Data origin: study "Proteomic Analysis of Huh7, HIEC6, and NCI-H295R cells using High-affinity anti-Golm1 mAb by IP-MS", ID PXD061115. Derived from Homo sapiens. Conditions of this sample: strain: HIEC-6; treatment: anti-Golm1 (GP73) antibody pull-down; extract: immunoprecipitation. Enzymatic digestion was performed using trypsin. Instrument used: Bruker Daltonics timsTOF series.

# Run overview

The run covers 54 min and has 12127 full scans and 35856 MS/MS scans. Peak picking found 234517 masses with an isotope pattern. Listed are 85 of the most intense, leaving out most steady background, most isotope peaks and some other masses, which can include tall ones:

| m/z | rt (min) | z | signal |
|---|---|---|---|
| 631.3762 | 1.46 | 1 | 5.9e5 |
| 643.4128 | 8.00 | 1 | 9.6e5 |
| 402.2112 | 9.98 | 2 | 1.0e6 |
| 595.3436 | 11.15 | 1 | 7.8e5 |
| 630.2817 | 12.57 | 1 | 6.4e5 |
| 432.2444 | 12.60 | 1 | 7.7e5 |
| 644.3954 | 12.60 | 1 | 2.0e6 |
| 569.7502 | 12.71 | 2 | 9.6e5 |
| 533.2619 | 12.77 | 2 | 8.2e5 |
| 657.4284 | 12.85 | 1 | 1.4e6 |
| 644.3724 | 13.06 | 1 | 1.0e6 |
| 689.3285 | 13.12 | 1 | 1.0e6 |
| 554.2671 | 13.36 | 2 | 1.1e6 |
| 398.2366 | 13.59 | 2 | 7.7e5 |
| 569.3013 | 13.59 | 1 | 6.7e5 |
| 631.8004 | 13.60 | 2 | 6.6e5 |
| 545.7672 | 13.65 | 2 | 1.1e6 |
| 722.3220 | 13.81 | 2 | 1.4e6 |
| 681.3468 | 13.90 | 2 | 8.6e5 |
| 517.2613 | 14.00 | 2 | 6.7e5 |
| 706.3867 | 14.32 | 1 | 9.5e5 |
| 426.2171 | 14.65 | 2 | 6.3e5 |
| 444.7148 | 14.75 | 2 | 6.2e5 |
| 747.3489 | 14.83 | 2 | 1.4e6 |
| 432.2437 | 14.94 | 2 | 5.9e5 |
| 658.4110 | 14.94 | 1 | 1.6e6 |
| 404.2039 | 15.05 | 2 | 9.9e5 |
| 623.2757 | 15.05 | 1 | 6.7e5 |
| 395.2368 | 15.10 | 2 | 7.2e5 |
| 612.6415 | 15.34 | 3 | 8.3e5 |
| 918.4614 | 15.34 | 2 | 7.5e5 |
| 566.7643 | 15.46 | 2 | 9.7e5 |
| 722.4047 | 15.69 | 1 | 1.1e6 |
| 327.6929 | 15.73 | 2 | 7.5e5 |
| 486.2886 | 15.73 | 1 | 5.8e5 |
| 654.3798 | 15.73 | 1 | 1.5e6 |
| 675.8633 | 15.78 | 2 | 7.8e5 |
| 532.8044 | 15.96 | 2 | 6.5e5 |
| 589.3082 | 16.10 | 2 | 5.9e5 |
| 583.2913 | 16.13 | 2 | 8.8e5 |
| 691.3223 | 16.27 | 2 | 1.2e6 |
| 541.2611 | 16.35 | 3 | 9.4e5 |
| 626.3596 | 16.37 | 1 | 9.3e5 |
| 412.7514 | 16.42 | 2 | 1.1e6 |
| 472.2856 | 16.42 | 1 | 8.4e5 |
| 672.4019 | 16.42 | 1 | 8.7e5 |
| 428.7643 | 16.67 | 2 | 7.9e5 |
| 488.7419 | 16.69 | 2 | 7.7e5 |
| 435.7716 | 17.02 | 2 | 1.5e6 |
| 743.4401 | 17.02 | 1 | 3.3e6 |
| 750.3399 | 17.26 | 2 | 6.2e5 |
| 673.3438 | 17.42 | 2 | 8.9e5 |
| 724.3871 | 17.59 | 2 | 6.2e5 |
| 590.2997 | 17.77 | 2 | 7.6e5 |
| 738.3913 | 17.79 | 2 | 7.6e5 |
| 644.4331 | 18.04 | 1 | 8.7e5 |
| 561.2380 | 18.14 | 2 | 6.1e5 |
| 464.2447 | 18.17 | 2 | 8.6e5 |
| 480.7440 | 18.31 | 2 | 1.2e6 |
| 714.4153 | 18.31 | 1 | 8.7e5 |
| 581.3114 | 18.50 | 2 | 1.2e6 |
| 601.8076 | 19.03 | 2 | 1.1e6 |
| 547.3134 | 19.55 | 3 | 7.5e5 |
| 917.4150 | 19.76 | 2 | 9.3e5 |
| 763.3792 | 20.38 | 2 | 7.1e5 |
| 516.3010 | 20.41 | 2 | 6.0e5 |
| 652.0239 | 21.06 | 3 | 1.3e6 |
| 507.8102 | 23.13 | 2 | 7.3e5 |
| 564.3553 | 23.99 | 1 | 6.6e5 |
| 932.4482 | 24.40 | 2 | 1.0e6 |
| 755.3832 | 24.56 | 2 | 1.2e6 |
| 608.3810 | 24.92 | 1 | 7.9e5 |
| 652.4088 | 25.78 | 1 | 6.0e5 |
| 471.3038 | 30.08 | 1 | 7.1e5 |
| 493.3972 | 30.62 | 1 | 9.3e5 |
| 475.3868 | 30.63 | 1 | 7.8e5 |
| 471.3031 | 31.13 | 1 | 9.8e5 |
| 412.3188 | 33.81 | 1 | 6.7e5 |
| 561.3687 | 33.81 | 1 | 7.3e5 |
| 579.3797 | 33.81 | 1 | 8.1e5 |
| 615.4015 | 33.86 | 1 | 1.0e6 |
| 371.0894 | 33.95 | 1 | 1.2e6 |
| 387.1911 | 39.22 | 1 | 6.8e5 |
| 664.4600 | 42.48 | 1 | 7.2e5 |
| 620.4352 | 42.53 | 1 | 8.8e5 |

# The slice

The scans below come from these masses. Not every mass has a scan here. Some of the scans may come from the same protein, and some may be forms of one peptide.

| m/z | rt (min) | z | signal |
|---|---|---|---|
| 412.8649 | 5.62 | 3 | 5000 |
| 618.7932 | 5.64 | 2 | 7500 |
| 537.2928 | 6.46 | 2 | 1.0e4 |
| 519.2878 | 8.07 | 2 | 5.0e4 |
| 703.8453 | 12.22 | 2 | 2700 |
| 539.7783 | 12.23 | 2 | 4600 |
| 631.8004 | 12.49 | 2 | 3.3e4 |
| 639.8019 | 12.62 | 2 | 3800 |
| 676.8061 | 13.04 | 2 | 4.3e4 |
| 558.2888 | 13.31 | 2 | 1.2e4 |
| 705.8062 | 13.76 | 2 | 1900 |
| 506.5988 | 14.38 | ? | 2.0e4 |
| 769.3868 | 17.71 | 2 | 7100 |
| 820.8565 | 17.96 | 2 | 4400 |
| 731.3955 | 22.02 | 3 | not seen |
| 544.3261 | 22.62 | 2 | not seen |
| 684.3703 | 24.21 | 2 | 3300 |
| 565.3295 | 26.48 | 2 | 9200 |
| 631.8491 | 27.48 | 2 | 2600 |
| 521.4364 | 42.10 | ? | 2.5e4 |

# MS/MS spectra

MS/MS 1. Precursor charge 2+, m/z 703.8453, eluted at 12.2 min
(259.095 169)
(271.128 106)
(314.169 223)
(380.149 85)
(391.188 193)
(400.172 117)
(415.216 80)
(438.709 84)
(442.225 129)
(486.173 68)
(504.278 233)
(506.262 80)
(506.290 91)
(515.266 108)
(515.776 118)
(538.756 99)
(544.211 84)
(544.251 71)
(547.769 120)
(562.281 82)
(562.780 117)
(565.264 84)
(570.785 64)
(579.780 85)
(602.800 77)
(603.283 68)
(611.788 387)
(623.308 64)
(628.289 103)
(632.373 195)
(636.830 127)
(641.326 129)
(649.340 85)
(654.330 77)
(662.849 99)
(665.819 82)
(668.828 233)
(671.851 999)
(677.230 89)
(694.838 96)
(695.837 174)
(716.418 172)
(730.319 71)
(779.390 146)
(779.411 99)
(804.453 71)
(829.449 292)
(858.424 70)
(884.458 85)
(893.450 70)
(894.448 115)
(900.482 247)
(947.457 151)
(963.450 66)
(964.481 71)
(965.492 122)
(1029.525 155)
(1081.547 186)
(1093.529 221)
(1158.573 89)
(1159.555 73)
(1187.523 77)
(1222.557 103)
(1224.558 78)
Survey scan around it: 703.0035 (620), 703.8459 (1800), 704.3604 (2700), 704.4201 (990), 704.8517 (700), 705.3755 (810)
Explained peaks: b3 = 314.169 | y3 = 391.188 | y7-NH3++ = 438.709 | y4 = 504.278 | y9-NH3++ = 538.756 | y10-NH3++ = 603.283 | y10++ = 611.788 | b6 = 628.289 | y5 = 632.373 | p-CH4SO++ = 671.851 | p-H2O++ = 694.838 | y6 = 779.411 | y7-CH4SO = 829.449 | y7 = 893.450 | y8-CH4SO = 900.482 | y8-NH3 = 947.457 | y8 = 964.481 | y9-CH4SO = 1029.525 | b10-CH4SO = 1081.547 | y9 = 1093.529 | y10-CH4SO = 1158.573 | y10 = 1222.557
Potential peptides: {"ALEEANM(+15.99)KLESR": "almost certain"}
Source protein: Keratin, type I cytoskeletal 23 (KRT23, Q9C075) (or a close relative), a common contaminant

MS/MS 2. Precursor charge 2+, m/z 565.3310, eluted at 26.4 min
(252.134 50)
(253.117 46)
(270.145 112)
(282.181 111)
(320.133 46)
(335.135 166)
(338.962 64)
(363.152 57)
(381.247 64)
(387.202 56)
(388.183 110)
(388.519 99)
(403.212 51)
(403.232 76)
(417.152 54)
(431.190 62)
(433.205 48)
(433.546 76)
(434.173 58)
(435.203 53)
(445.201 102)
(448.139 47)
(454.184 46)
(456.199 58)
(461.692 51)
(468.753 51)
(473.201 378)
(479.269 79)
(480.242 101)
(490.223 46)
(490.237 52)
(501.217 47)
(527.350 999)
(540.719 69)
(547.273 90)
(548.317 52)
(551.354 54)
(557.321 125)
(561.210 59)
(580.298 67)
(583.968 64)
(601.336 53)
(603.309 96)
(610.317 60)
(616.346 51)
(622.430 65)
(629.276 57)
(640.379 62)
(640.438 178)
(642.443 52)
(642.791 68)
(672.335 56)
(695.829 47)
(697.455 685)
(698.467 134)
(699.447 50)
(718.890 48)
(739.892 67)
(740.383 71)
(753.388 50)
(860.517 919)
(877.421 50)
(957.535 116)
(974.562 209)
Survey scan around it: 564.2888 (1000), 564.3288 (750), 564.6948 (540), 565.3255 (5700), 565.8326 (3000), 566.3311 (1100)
Explained peaks: b2-H2O = 252.134 | b2-NH3 = 253.117 | b2 = 270.145 | int(IPA) = 282.181 | int(NYG) = 335.135 | int(PAIV) = 381.247 | b3 = 433.205 | b4-NH3 = 473.201 | y9-NH3++ = 479.269 | b4 = 490.223 | y5 = 527.350 | b5 = 603.309 | y6 = 640.438 | y7 = 697.455 | b7-H2O = 753.388 | y8 = 860.517 | y9-NH3 = 957.535 | y9 = 974.562
Potential peptides: {"(+42.01)-LNYGIPAIVK": "more likely than not"}
Source protein: Junction plakoglobin (JUP, P14923), if the peptide is right

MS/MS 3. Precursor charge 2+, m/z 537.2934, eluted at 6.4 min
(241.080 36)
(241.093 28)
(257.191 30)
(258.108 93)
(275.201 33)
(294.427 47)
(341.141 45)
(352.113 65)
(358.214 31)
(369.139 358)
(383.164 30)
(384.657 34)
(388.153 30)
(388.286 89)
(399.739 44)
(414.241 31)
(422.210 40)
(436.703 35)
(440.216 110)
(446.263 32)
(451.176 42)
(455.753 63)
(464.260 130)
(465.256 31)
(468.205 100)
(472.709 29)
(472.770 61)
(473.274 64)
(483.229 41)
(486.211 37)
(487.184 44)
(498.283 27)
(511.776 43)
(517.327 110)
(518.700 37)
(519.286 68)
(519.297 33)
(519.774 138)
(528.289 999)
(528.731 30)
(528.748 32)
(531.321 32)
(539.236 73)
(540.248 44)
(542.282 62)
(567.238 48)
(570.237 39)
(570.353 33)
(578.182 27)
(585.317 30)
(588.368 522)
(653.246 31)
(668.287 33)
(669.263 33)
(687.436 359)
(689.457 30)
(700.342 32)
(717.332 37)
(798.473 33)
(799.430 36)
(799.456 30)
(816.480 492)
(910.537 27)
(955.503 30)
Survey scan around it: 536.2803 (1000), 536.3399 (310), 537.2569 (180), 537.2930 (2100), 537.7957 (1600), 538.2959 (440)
Explained peaks: b2-NH3 = 241.080 | b2 = 258.108 | y2 = 275.201 | b3-H2O = 369.139 | y3 = 388.286 | y7-H2O++ = 399.739 | y8-NH3++ = 464.260 | b4-H2O = 468.205 | y8++ = 472.770 | y8++ isotope = 473.274 | b4 = 486.211 | y4 = 517.327 | p-H2O++ = 528.289 | b5-H2O = 539.236 | y5-H2O = 570.353 | y5 = 588.368 | b6-H2O = 668.287 | b6-NH3 = 669.263 | y6 = 687.436 | y7-H2O = 798.473 | y7-NH3 = 799.456 | y7 = 816.480
Potential peptides: {"EQEVAELKK": "almost certain"}
Source protein: Myosin-10 (MYH10, P35580)

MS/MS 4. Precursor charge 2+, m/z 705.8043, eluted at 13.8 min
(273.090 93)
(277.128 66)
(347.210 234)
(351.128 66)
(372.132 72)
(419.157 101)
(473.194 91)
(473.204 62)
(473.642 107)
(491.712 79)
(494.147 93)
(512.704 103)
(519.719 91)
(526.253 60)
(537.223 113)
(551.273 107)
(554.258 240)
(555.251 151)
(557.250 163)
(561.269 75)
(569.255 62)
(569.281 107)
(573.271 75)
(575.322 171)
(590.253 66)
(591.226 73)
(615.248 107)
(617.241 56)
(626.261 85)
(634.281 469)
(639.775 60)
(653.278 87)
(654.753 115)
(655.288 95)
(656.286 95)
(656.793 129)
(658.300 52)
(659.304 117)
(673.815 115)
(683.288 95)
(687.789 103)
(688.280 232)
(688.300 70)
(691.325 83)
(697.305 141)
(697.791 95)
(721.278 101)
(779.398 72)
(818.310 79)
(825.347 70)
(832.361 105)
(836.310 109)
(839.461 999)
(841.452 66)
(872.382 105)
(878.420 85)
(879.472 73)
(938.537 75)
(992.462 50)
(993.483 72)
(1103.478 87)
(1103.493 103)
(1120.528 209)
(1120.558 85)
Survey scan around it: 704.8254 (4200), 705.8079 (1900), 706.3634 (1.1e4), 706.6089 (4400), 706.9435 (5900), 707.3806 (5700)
Explained peaks: b2-H2O = 273.090 | y3 = 347.210 | b3 = 419.157 | y5 = 575.322 | y11++ = 634.281 | p-CH4SO++ = 673.815 | p-NH3++ = 697.305 | b6 = 721.278 | b7-H2O = 818.310 | b7 = 836.310 | y8 = 878.420 | y9 = 992.462 | y10-NH3 = 1103.493 | y10 = 1120.528
Potential peptides: {"(+42.01)-TM(+15.99)QNTSDLDTAR": "highly likely"}
Source protein: Junction plakoglobin (JUP, P14923)

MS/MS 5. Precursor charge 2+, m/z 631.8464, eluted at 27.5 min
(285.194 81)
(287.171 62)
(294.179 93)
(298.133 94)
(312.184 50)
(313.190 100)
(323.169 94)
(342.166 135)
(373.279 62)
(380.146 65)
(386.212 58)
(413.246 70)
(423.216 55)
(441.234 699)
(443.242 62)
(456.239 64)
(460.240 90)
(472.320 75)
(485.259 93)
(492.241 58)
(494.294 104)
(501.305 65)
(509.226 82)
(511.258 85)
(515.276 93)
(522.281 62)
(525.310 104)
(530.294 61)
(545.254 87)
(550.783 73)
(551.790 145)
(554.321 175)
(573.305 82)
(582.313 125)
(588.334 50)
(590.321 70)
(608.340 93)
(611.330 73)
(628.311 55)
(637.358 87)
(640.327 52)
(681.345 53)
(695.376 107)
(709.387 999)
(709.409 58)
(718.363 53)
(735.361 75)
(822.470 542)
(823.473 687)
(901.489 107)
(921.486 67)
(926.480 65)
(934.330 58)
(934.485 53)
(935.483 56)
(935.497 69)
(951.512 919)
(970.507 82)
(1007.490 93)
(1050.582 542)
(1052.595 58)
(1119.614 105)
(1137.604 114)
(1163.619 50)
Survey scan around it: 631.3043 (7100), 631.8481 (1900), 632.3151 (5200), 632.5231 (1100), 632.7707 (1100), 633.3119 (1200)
Explained peaks: y2 = 294.179 | b4 = 441.234 | y4 = 494.294 | b5 = 554.321 | y5 = 608.340 | b6-H2O = 637.358 | y6 = 709.387 | y7 = 822.470 | y8-NH3 = 934.485 | y8-NH3 isotope = 935.483 | y8 = 951.512 | y9 = 1050.582 | y10-H2O = 1119.614 | y10 = 1137.604
Potential peptides: {"(+26.02)-VSVELTNSLFK": "highly likely"}
Source protein: Junction plakoglobin (JUP, P14923)

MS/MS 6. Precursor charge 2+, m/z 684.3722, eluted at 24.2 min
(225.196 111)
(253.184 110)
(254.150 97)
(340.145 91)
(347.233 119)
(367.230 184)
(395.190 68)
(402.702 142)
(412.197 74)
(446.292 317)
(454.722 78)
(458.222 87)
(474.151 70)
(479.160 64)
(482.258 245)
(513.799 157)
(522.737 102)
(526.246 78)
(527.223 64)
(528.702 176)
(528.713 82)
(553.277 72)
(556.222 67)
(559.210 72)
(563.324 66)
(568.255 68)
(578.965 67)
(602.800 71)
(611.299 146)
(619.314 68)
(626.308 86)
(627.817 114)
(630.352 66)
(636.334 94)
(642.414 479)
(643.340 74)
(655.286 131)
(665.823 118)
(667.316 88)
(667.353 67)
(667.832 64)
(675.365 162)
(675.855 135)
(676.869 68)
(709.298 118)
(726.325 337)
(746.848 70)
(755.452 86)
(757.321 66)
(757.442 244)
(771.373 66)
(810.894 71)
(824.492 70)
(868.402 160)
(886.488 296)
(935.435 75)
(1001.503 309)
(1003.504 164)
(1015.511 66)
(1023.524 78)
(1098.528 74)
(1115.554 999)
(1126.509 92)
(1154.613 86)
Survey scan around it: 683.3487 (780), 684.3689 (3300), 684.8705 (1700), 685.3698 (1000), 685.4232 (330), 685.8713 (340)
Explained peaks: a2 = 225.196 | b2 = 253.184 | y3 = 347.233 | b3 = 367.230 | y4 = 446.292 | b4 = 482.258 | b5 = 611.299 | y6 = 642.414 | p-H2O++ = 675.365 | p-NH3++ = 675.855 | b6-NH3 = 709.298 | b6 = 726.325 | y7 = 757.442 | y8 = 886.488 | y9 = 1001.503 | b9-H2O = 1003.504 | y10-NH3 = 1098.528 | y10 = 1115.554
Potential peptides: {"(+26.02)-LLNDEDPVVVTK": "highly likely"}
Source protein: Junction plakoglobin (JUP, P14923)

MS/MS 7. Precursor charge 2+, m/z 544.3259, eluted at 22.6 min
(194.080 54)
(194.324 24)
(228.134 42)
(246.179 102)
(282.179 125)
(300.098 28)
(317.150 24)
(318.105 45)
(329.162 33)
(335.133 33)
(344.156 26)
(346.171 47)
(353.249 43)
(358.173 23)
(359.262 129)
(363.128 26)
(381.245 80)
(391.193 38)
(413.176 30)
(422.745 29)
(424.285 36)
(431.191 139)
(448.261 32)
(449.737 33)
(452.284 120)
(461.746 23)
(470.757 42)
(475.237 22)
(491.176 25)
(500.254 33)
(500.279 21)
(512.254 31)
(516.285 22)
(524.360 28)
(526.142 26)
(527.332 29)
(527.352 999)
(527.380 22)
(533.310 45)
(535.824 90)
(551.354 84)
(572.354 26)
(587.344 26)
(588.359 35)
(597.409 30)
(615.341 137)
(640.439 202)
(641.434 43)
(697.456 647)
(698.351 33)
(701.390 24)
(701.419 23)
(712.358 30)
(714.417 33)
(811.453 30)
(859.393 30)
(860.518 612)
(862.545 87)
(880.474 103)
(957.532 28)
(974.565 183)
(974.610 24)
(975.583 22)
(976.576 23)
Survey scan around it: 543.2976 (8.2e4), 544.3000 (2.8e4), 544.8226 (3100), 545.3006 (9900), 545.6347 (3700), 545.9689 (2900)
Explained peaks: b2 = 228.134 | y2 = 246.179 | int(IPA) = 282.179 | int(NYG) = 335.133 | y3 = 359.262 | int(PAIV) = 381.245 | b3 = 391.193 | b4-NH3 = 431.191 | y5 = 527.352 | p-NH3++ = 535.824 | y6 = 640.439 | y7 = 697.456 | b7-NH3 = 712.358 | y8 = 860.518 | y9-NH3 = 957.532 | y9 = 974.565
Potential peptides: {"LNYGIPAIVK": "almost certain"}
Source protein: Junction plakoglobin (JUP, P14923)

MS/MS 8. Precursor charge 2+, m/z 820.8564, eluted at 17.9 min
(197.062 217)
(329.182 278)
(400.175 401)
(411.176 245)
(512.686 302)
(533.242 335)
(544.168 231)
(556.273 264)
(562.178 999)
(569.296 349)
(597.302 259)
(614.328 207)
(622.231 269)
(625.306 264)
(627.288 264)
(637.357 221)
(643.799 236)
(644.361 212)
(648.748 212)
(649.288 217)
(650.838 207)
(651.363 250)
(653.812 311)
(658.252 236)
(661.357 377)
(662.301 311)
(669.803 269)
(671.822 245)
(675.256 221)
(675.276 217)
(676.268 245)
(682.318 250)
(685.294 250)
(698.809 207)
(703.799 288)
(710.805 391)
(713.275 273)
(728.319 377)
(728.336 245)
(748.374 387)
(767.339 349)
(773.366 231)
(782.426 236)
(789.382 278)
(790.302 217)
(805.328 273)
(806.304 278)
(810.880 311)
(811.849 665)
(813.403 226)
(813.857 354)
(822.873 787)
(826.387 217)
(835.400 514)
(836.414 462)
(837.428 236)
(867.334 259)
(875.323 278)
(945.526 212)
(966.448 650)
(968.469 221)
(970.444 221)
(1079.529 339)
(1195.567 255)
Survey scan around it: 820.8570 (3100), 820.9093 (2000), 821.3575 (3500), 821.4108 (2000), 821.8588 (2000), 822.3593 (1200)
Explained peaks: y5 = 533.242 | b5-H2O = 544.168 | b5 = 562.178 | y6 = 661.357 | y12++ = 662.301 | b6 = 675.256 | y7 = 748.374 | b7 = 806.304 | p-H2O++ = 811.849 | y8 = 835.400 | b8-H2O = 875.323 | y9 = 966.448 | y10 = 1079.529
Potential peptides: {"ADMEDLMSSKDDVGK": "highly likely"}
Source protein: Myosin-10 (MYH10, P35580)

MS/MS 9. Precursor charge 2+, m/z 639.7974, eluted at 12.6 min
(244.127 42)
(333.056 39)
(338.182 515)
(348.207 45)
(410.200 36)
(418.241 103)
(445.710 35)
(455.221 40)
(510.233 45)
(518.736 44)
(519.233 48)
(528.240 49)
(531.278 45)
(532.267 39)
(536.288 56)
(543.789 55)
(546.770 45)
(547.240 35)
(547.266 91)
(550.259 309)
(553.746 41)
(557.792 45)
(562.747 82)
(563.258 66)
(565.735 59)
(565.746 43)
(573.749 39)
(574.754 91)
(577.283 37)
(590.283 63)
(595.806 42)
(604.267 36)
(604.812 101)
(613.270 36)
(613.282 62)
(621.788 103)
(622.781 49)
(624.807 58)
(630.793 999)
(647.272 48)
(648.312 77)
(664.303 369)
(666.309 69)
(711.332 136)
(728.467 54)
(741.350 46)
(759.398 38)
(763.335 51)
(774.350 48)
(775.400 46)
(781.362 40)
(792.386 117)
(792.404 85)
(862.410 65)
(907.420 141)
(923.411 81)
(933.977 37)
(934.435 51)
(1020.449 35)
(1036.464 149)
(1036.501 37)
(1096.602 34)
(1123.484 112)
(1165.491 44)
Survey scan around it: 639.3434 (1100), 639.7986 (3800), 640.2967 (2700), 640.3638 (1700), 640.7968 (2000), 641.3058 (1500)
Explained peaks: int(DK) = 244.127 | y2 = 338.182 | int(DKNP) = 455.221 | y8++ = 518.736 | y8++ isotope = 519.233 | y4 = 550.259 | y9-NH3++ = 553.746 | p-H2O++ = 630.793 | y5-NH3 = 647.272 | y5 = 664.303 | b6-H2O = 711.332 | y6 = 792.404 | y7 = 907.420 | b8-H2O = 923.411 | y8 = 1036.464 | y9 = 1123.484
Potential peptides: {"(+42.01)-ISEDKNPDYR": "highly likely"}
Source protein: Junction plakoglobin (JUP, P14923)

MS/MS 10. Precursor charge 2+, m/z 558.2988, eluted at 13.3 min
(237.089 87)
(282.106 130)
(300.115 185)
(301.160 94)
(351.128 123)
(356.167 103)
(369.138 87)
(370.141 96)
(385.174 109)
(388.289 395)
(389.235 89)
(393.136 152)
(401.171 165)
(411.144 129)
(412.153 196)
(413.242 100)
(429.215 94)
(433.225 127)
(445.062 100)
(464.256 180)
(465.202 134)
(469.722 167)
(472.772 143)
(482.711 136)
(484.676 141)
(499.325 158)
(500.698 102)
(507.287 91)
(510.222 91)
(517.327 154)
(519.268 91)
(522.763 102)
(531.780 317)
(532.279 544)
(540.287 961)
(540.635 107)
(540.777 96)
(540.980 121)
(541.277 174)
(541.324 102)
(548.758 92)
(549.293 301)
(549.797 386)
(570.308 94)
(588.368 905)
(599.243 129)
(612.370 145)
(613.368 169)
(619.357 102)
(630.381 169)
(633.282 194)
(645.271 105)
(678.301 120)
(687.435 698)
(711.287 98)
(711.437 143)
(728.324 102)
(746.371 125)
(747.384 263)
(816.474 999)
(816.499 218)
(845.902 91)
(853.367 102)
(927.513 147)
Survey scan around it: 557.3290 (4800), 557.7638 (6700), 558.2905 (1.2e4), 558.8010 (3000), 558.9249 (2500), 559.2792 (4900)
Compared with scan 3, this peptide measures about 42.01 Da heavier. The peaks in common include that scan's y3, y4, y5, y6, y7 and y8++. Moved by the same mass: that scan's b2 to 300.115.
Explained peaks: b2-H2O = 282.106 | b2 = 300.115 | y3 = 388.289 | a3 = 401.171 | b3-H2O = 411.144 | y8-NH3++ = 464.256 | y8++ = 472.772 | y4-H2O = 499.325 | b4-H2O = 510.222 | y4 = 517.327 | p-H2O++ = 549.293 | p-H2O++ isotope = 549.797 | y5 = 588.368 | y6 = 687.435 | b6-NH3 = 711.287 | y7 = 816.474 | y8-NH3 = 927.513
Potential peptides: {"(+42.01)-EQEVAELKK": "more likely than not"}
Source protein: Myosin-10 (MYH10, P35580), if the peptide is right

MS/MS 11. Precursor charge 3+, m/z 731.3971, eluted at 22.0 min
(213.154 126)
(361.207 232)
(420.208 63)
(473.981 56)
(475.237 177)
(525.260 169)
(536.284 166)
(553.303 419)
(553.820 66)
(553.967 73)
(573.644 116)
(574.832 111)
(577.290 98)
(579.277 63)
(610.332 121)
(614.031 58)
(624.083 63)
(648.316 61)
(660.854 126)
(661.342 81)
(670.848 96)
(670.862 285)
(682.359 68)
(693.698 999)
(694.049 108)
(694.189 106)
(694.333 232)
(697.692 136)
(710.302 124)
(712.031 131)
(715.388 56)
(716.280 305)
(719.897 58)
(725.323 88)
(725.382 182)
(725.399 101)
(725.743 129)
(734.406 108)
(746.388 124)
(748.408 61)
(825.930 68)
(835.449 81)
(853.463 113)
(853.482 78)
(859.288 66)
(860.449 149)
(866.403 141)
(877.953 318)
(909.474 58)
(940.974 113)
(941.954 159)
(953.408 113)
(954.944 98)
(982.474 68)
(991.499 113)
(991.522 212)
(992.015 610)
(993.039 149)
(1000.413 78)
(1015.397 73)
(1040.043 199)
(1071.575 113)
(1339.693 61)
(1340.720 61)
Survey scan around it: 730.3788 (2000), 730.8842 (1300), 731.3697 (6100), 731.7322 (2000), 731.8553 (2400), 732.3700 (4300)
Explained peaks: y3 = 361.207 | b12-NH3++ = 553.303 | b13++ = 610.332 | y12-H2O++ = 661.342 | y20+++ = 693.698 | b8 = 725.382 | p-H2O+++ = 725.399 | y13++ = 734.406 | y15-NH3++ = 825.930 | b9 = 853.482 | y16++ = 877.953 | y19++ = 991.522 | y20++ = 1040.043 | y12 = 1339.693
Potential peptides: {"IPGGLSEAKPATPEIQEIVDK": "highly likely"}
Source protein: Cystatin-A (CSTA, P01040)

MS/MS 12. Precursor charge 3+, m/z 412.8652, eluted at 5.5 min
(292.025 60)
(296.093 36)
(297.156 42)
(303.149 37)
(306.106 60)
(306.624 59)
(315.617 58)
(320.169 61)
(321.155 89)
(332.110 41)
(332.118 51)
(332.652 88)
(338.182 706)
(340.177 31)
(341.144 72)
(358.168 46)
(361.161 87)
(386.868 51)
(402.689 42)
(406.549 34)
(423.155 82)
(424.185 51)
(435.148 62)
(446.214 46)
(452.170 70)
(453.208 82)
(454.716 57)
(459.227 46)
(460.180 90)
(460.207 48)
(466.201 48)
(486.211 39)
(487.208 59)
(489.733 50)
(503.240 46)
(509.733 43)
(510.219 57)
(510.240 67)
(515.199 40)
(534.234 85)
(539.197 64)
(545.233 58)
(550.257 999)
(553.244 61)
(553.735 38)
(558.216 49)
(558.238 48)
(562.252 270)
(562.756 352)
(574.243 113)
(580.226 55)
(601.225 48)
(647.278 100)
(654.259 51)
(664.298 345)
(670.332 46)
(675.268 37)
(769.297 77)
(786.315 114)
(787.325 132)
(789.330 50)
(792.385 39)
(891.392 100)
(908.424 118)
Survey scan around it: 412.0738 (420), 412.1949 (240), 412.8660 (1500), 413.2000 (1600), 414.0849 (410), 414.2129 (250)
Compared with scan 9, this peptide measures about 42.01 Da lighter. Shared peaks include that scan's y2, y4 and y5.
Explained peaks: y2-H2O = 320.169 | y2-NH3 = 321.155 | y5++ = 332.652 | y2 = 338.182 | int(DKN) = 358.168 | y3 = 453.208 | int(EDKN) = 487.208 | y8-H2O++ = 509.733 | y8-NH3++ = 510.219 | y4 = 550.257 | y9-H2O++ = 553.244 | y9-NH3++ = 553.735 | y9++ = 562.252 | y9++ isotope = 562.756 | y5-NH3 = 647.278 | y5 = 664.298 | y6 = 792.385
Potential peptides: {"ISEDKNPDYR": "almost certain"}
Source protein: Junction plakoglobin (JUP, P14923)

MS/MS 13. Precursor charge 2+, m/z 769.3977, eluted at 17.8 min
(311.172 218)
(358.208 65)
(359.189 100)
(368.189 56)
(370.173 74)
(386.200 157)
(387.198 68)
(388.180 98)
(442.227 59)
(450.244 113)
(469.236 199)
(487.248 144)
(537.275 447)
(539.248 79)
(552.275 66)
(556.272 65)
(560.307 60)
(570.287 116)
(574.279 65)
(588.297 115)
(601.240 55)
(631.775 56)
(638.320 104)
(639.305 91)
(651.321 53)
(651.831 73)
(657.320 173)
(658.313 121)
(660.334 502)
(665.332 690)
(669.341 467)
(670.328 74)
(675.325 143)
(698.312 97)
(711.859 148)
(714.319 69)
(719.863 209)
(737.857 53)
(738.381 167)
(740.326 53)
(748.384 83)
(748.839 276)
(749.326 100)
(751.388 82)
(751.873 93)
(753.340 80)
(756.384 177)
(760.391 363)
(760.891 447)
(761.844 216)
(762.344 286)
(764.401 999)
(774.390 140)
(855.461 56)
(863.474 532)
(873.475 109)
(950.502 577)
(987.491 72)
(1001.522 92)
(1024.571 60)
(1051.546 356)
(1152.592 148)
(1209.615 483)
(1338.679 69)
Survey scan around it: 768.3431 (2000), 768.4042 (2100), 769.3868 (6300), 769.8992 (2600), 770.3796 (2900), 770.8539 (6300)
Explained peaks: b3-H2O = 311.172 | a4 = 358.208 | b4-H2O = 368.189 | b4 = 386.200 | int(TQGT) = 388.180 | y3 = 450.244 | b5-H2O = 469.236 | b5 = 487.248 | y4 = 537.275 | b6-H2O = 570.287 | b6 = 588.297 | b7-H2O = 657.320 | y12-H2O++ = 660.334 | y5 = 665.332 | y12++ = 669.341 | b7 = 675.325 | y13++ = 719.863 | b8-H2O = 756.384 | p-H2O++ = 760.391 | p-NH3++ = 760.891 | y6 = 764.401 | b8 = 774.390 | y7 = 863.474 | y8 = 950.502 | b10 = 1001.522 | y9 = 1051.546 | y10 = 1152.592 | y11 = 1209.615
Potential peptides: {"VTQGTTSVVQSFNR(+14.02)": "highly likely"}

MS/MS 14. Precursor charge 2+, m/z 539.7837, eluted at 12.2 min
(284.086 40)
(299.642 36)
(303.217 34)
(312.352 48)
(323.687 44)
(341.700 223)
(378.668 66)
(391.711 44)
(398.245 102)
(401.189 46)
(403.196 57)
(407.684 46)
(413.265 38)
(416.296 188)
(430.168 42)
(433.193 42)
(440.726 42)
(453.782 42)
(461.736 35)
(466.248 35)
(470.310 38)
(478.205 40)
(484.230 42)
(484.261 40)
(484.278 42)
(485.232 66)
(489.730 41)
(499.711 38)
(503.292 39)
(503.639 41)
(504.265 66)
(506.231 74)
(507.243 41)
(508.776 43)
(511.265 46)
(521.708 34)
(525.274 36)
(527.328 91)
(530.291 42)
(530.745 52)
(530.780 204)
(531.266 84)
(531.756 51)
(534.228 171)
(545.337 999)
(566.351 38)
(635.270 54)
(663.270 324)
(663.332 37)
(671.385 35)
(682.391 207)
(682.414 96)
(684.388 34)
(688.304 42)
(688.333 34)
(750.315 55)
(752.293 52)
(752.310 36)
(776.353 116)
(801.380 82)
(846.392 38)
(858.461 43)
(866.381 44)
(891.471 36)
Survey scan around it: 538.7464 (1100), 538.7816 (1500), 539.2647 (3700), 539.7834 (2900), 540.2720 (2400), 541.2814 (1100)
Explained peaks: b3 = 284.086 | y2 = 303.217 | y5++ = 341.700 | y6++ = 398.245 | y3 = 416.296 | a5 = 506.231 | y4-H2O = 527.328 | p-H2O++ = 530.780 | p-NH3++ = 531.266 | b5 = 534.228 | y4 = 545.337 | b6 = 663.270 | y5 = 682.391 | b7 = 776.353
Potential peptides: {"(-17.03)-QGDIHELKR": "almost certain"}
Source protein: Keratin, type I cytoskeletal 23 (KRT23, Q9C075) (or a close relative), a common contaminant

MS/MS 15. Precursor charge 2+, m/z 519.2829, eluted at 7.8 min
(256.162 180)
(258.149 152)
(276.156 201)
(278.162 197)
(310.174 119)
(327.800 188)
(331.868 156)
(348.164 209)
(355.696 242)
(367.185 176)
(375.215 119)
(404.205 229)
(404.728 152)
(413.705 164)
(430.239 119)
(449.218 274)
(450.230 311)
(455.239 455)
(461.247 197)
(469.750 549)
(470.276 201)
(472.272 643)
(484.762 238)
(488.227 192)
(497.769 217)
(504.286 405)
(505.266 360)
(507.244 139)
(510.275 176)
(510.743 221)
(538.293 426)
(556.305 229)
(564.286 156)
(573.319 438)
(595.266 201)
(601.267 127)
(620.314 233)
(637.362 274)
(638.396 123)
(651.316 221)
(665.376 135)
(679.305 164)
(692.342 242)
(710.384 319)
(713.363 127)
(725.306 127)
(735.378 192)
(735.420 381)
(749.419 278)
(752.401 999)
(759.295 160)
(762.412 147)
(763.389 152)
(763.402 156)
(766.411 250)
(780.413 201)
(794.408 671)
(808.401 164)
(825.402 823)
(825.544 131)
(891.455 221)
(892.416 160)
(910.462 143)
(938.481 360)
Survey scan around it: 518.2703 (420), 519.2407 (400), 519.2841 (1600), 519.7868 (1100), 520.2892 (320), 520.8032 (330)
Explained peaks: y2-H2O = 258.149 | y2 = 276.156 | y5-H2O++ = 278.162 | b3-H2O = 310.174 | y6++ = 355.696 | y7-H2O++ = 404.205 | y8++ = 469.750 | y4 = 472.272 | p-H2O++ = 510.275 | y5-NH3 = 556.305 | y5 = 573.319 | y6 = 710.384 | b7 = 762.412 | y7 = 825.402 | b8 = 891.455 | y8 = 938.481
Potential peptides: {"VIDHTPVEK": "almost certain"}
Source protein: Msx2-interacting protein (SPEN, Q96T58)

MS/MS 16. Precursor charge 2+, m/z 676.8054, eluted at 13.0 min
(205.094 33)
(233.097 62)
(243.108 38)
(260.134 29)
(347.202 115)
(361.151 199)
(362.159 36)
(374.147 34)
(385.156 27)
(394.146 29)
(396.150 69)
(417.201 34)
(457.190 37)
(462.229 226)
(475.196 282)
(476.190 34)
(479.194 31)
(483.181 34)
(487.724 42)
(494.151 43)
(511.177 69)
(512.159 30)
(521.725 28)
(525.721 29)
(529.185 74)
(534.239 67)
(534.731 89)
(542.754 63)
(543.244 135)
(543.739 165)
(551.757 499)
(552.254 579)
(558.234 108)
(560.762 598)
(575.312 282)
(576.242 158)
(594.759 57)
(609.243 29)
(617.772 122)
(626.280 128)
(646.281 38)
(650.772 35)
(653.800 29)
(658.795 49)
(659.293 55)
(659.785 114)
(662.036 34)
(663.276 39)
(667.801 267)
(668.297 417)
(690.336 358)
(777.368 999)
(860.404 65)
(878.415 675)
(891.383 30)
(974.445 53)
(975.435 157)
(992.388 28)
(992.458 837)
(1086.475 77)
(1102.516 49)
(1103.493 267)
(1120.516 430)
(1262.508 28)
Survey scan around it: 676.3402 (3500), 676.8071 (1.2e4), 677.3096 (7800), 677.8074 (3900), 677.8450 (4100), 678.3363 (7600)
Relative to scan 4, the neutral mass is about 58.00 Da lighter. Shared peaks include that scan's y3, y5, y8, y9 and y10. Shifted by that mass: scan 4's b3 to 361.151, b6 to 663.276.
Explained peaks: b2 = 233.097 | int(QN) = 243.108 | y3 = 347.202 | b3 = 361.151 | int(MQN) = 374.147 | y4 = 462.229 | b4 = 475.196 | y9-H2O++ = 487.724 | y10-H2O++ = 551.757 | y10-NH3++ = 552.254 | b5-H2O = 558.234 | y10++ = 560.762 | y5 = 575.312 | b5 = 576.242 | y11-NH3++ = 617.772 | y11++ = 626.280 | b6 = 663.276 | p-H2O++ = 667.801 | p-NH3++ = 668.297 | y6 = 690.336 | y7 = 777.368 | y8-H2O = 860.404 | y8 = 878.415 | b8 = 891.383 | y9-H2O = 974.445 | y9-NH3 = 975.435 | y9 = 992.458 | y10-H2O = 1102.516 | y10-NH3 = 1103.493 | y10 = 1120.516
Potential peptides: {"TMQNTSDLDTAR": "almost certain"}
Source protein: Junction plakoglobin (JUP, P14923)

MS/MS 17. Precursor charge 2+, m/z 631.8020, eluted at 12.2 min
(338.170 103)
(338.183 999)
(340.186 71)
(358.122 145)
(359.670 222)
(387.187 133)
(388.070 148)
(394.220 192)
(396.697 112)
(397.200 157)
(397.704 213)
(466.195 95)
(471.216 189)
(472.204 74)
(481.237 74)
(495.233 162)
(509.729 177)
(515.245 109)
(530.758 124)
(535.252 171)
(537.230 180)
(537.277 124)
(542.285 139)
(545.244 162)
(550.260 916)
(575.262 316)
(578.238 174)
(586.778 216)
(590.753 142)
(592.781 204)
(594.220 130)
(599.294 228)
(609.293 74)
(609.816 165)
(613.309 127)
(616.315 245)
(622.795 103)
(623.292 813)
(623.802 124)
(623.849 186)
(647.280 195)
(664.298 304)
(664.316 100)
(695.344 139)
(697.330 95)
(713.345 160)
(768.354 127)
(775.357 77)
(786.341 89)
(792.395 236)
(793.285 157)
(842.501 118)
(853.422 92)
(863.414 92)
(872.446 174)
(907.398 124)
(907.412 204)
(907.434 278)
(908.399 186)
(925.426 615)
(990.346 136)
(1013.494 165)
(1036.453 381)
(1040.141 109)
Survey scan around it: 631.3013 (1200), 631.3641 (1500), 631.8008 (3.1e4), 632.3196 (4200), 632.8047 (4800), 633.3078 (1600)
Against scan 12, this peptide measures about 26.02 Da heavier. Shared peaks include scan 12's y2, y4, y5 and y6.
Explained peaks: b3-H2O = 338.170 | y2 = 338.183 | y6++ = 396.697 | b4 = 471.216 | y8-H2O++ = 509.729 | y4 = 550.260 | b5 = 599.294 | p-H2O++ = 622.795 | p-NH3++ = 623.292 | y5-NH3 = 647.280 | y5 = 664.298 | b6-H2O = 695.344 | b6 = 713.345 | y6 = 792.395 | b8-H2O = 907.412 | y7 = 907.434 | b8-NH3 = 908.399 | b8 = 925.426 | y8 = 1036.453
Potential peptides: {"(+26.02)-ISEDKNPDYR": "more likely than not"}
Source protein: Junction plakoglobin (JUP, P14923), if the peptide is right

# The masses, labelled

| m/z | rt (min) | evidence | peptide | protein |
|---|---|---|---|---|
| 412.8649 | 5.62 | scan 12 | ISEDKNPDYR | JUP |
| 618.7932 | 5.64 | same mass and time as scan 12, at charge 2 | ISEDKNPDYR | JUP |
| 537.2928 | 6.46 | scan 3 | EQEVAELKK | MYH10 |
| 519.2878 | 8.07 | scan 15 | VIDHTPVEK | SPEN |
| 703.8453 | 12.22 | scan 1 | ALEEANM(+15.99)KLESR | KRT23 (or a close relative), a contaminant |
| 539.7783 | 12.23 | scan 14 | (-17.03)-QGDIHELKR | KRT23 (or a close relative), a contaminant |
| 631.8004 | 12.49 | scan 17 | (+26.02)-ISEDKNPDYR (uncertain) | JUP, if the peptide is right |
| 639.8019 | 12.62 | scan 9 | (+42.01)-ISEDKNPDYR | JUP |
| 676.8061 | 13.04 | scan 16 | TMQNTSDLDTAR | JUP |
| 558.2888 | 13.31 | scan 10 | (+42.01)-EQEVAELKK (uncertain) | MYH10, if the peptide is right |
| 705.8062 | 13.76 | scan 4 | (+42.01)-TM(+15.99)QNTSDLDTAR | JUP |
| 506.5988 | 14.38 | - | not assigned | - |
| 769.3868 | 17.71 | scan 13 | VTQGTTSVVQSFNR(+14.02) | - |
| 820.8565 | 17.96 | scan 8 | ADMEDLMSSKDDVGK | MYH10 |
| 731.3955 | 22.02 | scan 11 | IPGGLSEAKPATPEIQEIVDK | CSTA |
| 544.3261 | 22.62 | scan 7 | LNYGIPAIVK | JUP |
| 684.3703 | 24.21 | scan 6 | (+26.02)-LLNDEDPVVVTK | JUP |
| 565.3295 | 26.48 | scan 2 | (+42.01)-LNYGIPAIVK (uncertain) | JUP, if the peptide is right |
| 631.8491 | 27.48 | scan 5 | (+26.02)-VSVELTNSLFK | JUP |
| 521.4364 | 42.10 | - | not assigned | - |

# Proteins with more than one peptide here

- Scans 1 and 14: 2 peptides of Keratin, type I cytoskeletal 23 (KRT23, Q9C075), a common contaminant. These scans cover residues 92-103 and 284-292 of its 422 residues.
- Scans 3 and 8: 2 peptides of Myosin-10 (MYH10, P35580). These scans cover residues 1173-1181 and 1511-1525 of its 1976 residues. Scan 10 may belong here too.
- Scans 4, 5, 6, 7, 9, 12 and 16: 5 peptides of Junction plakoglobin (JUP, P14923). These scans cover residues 150-161, 192-203, 478-487, 652-661 and 664-674 of its 745 residues. Scans 2 and 17 may belong here too.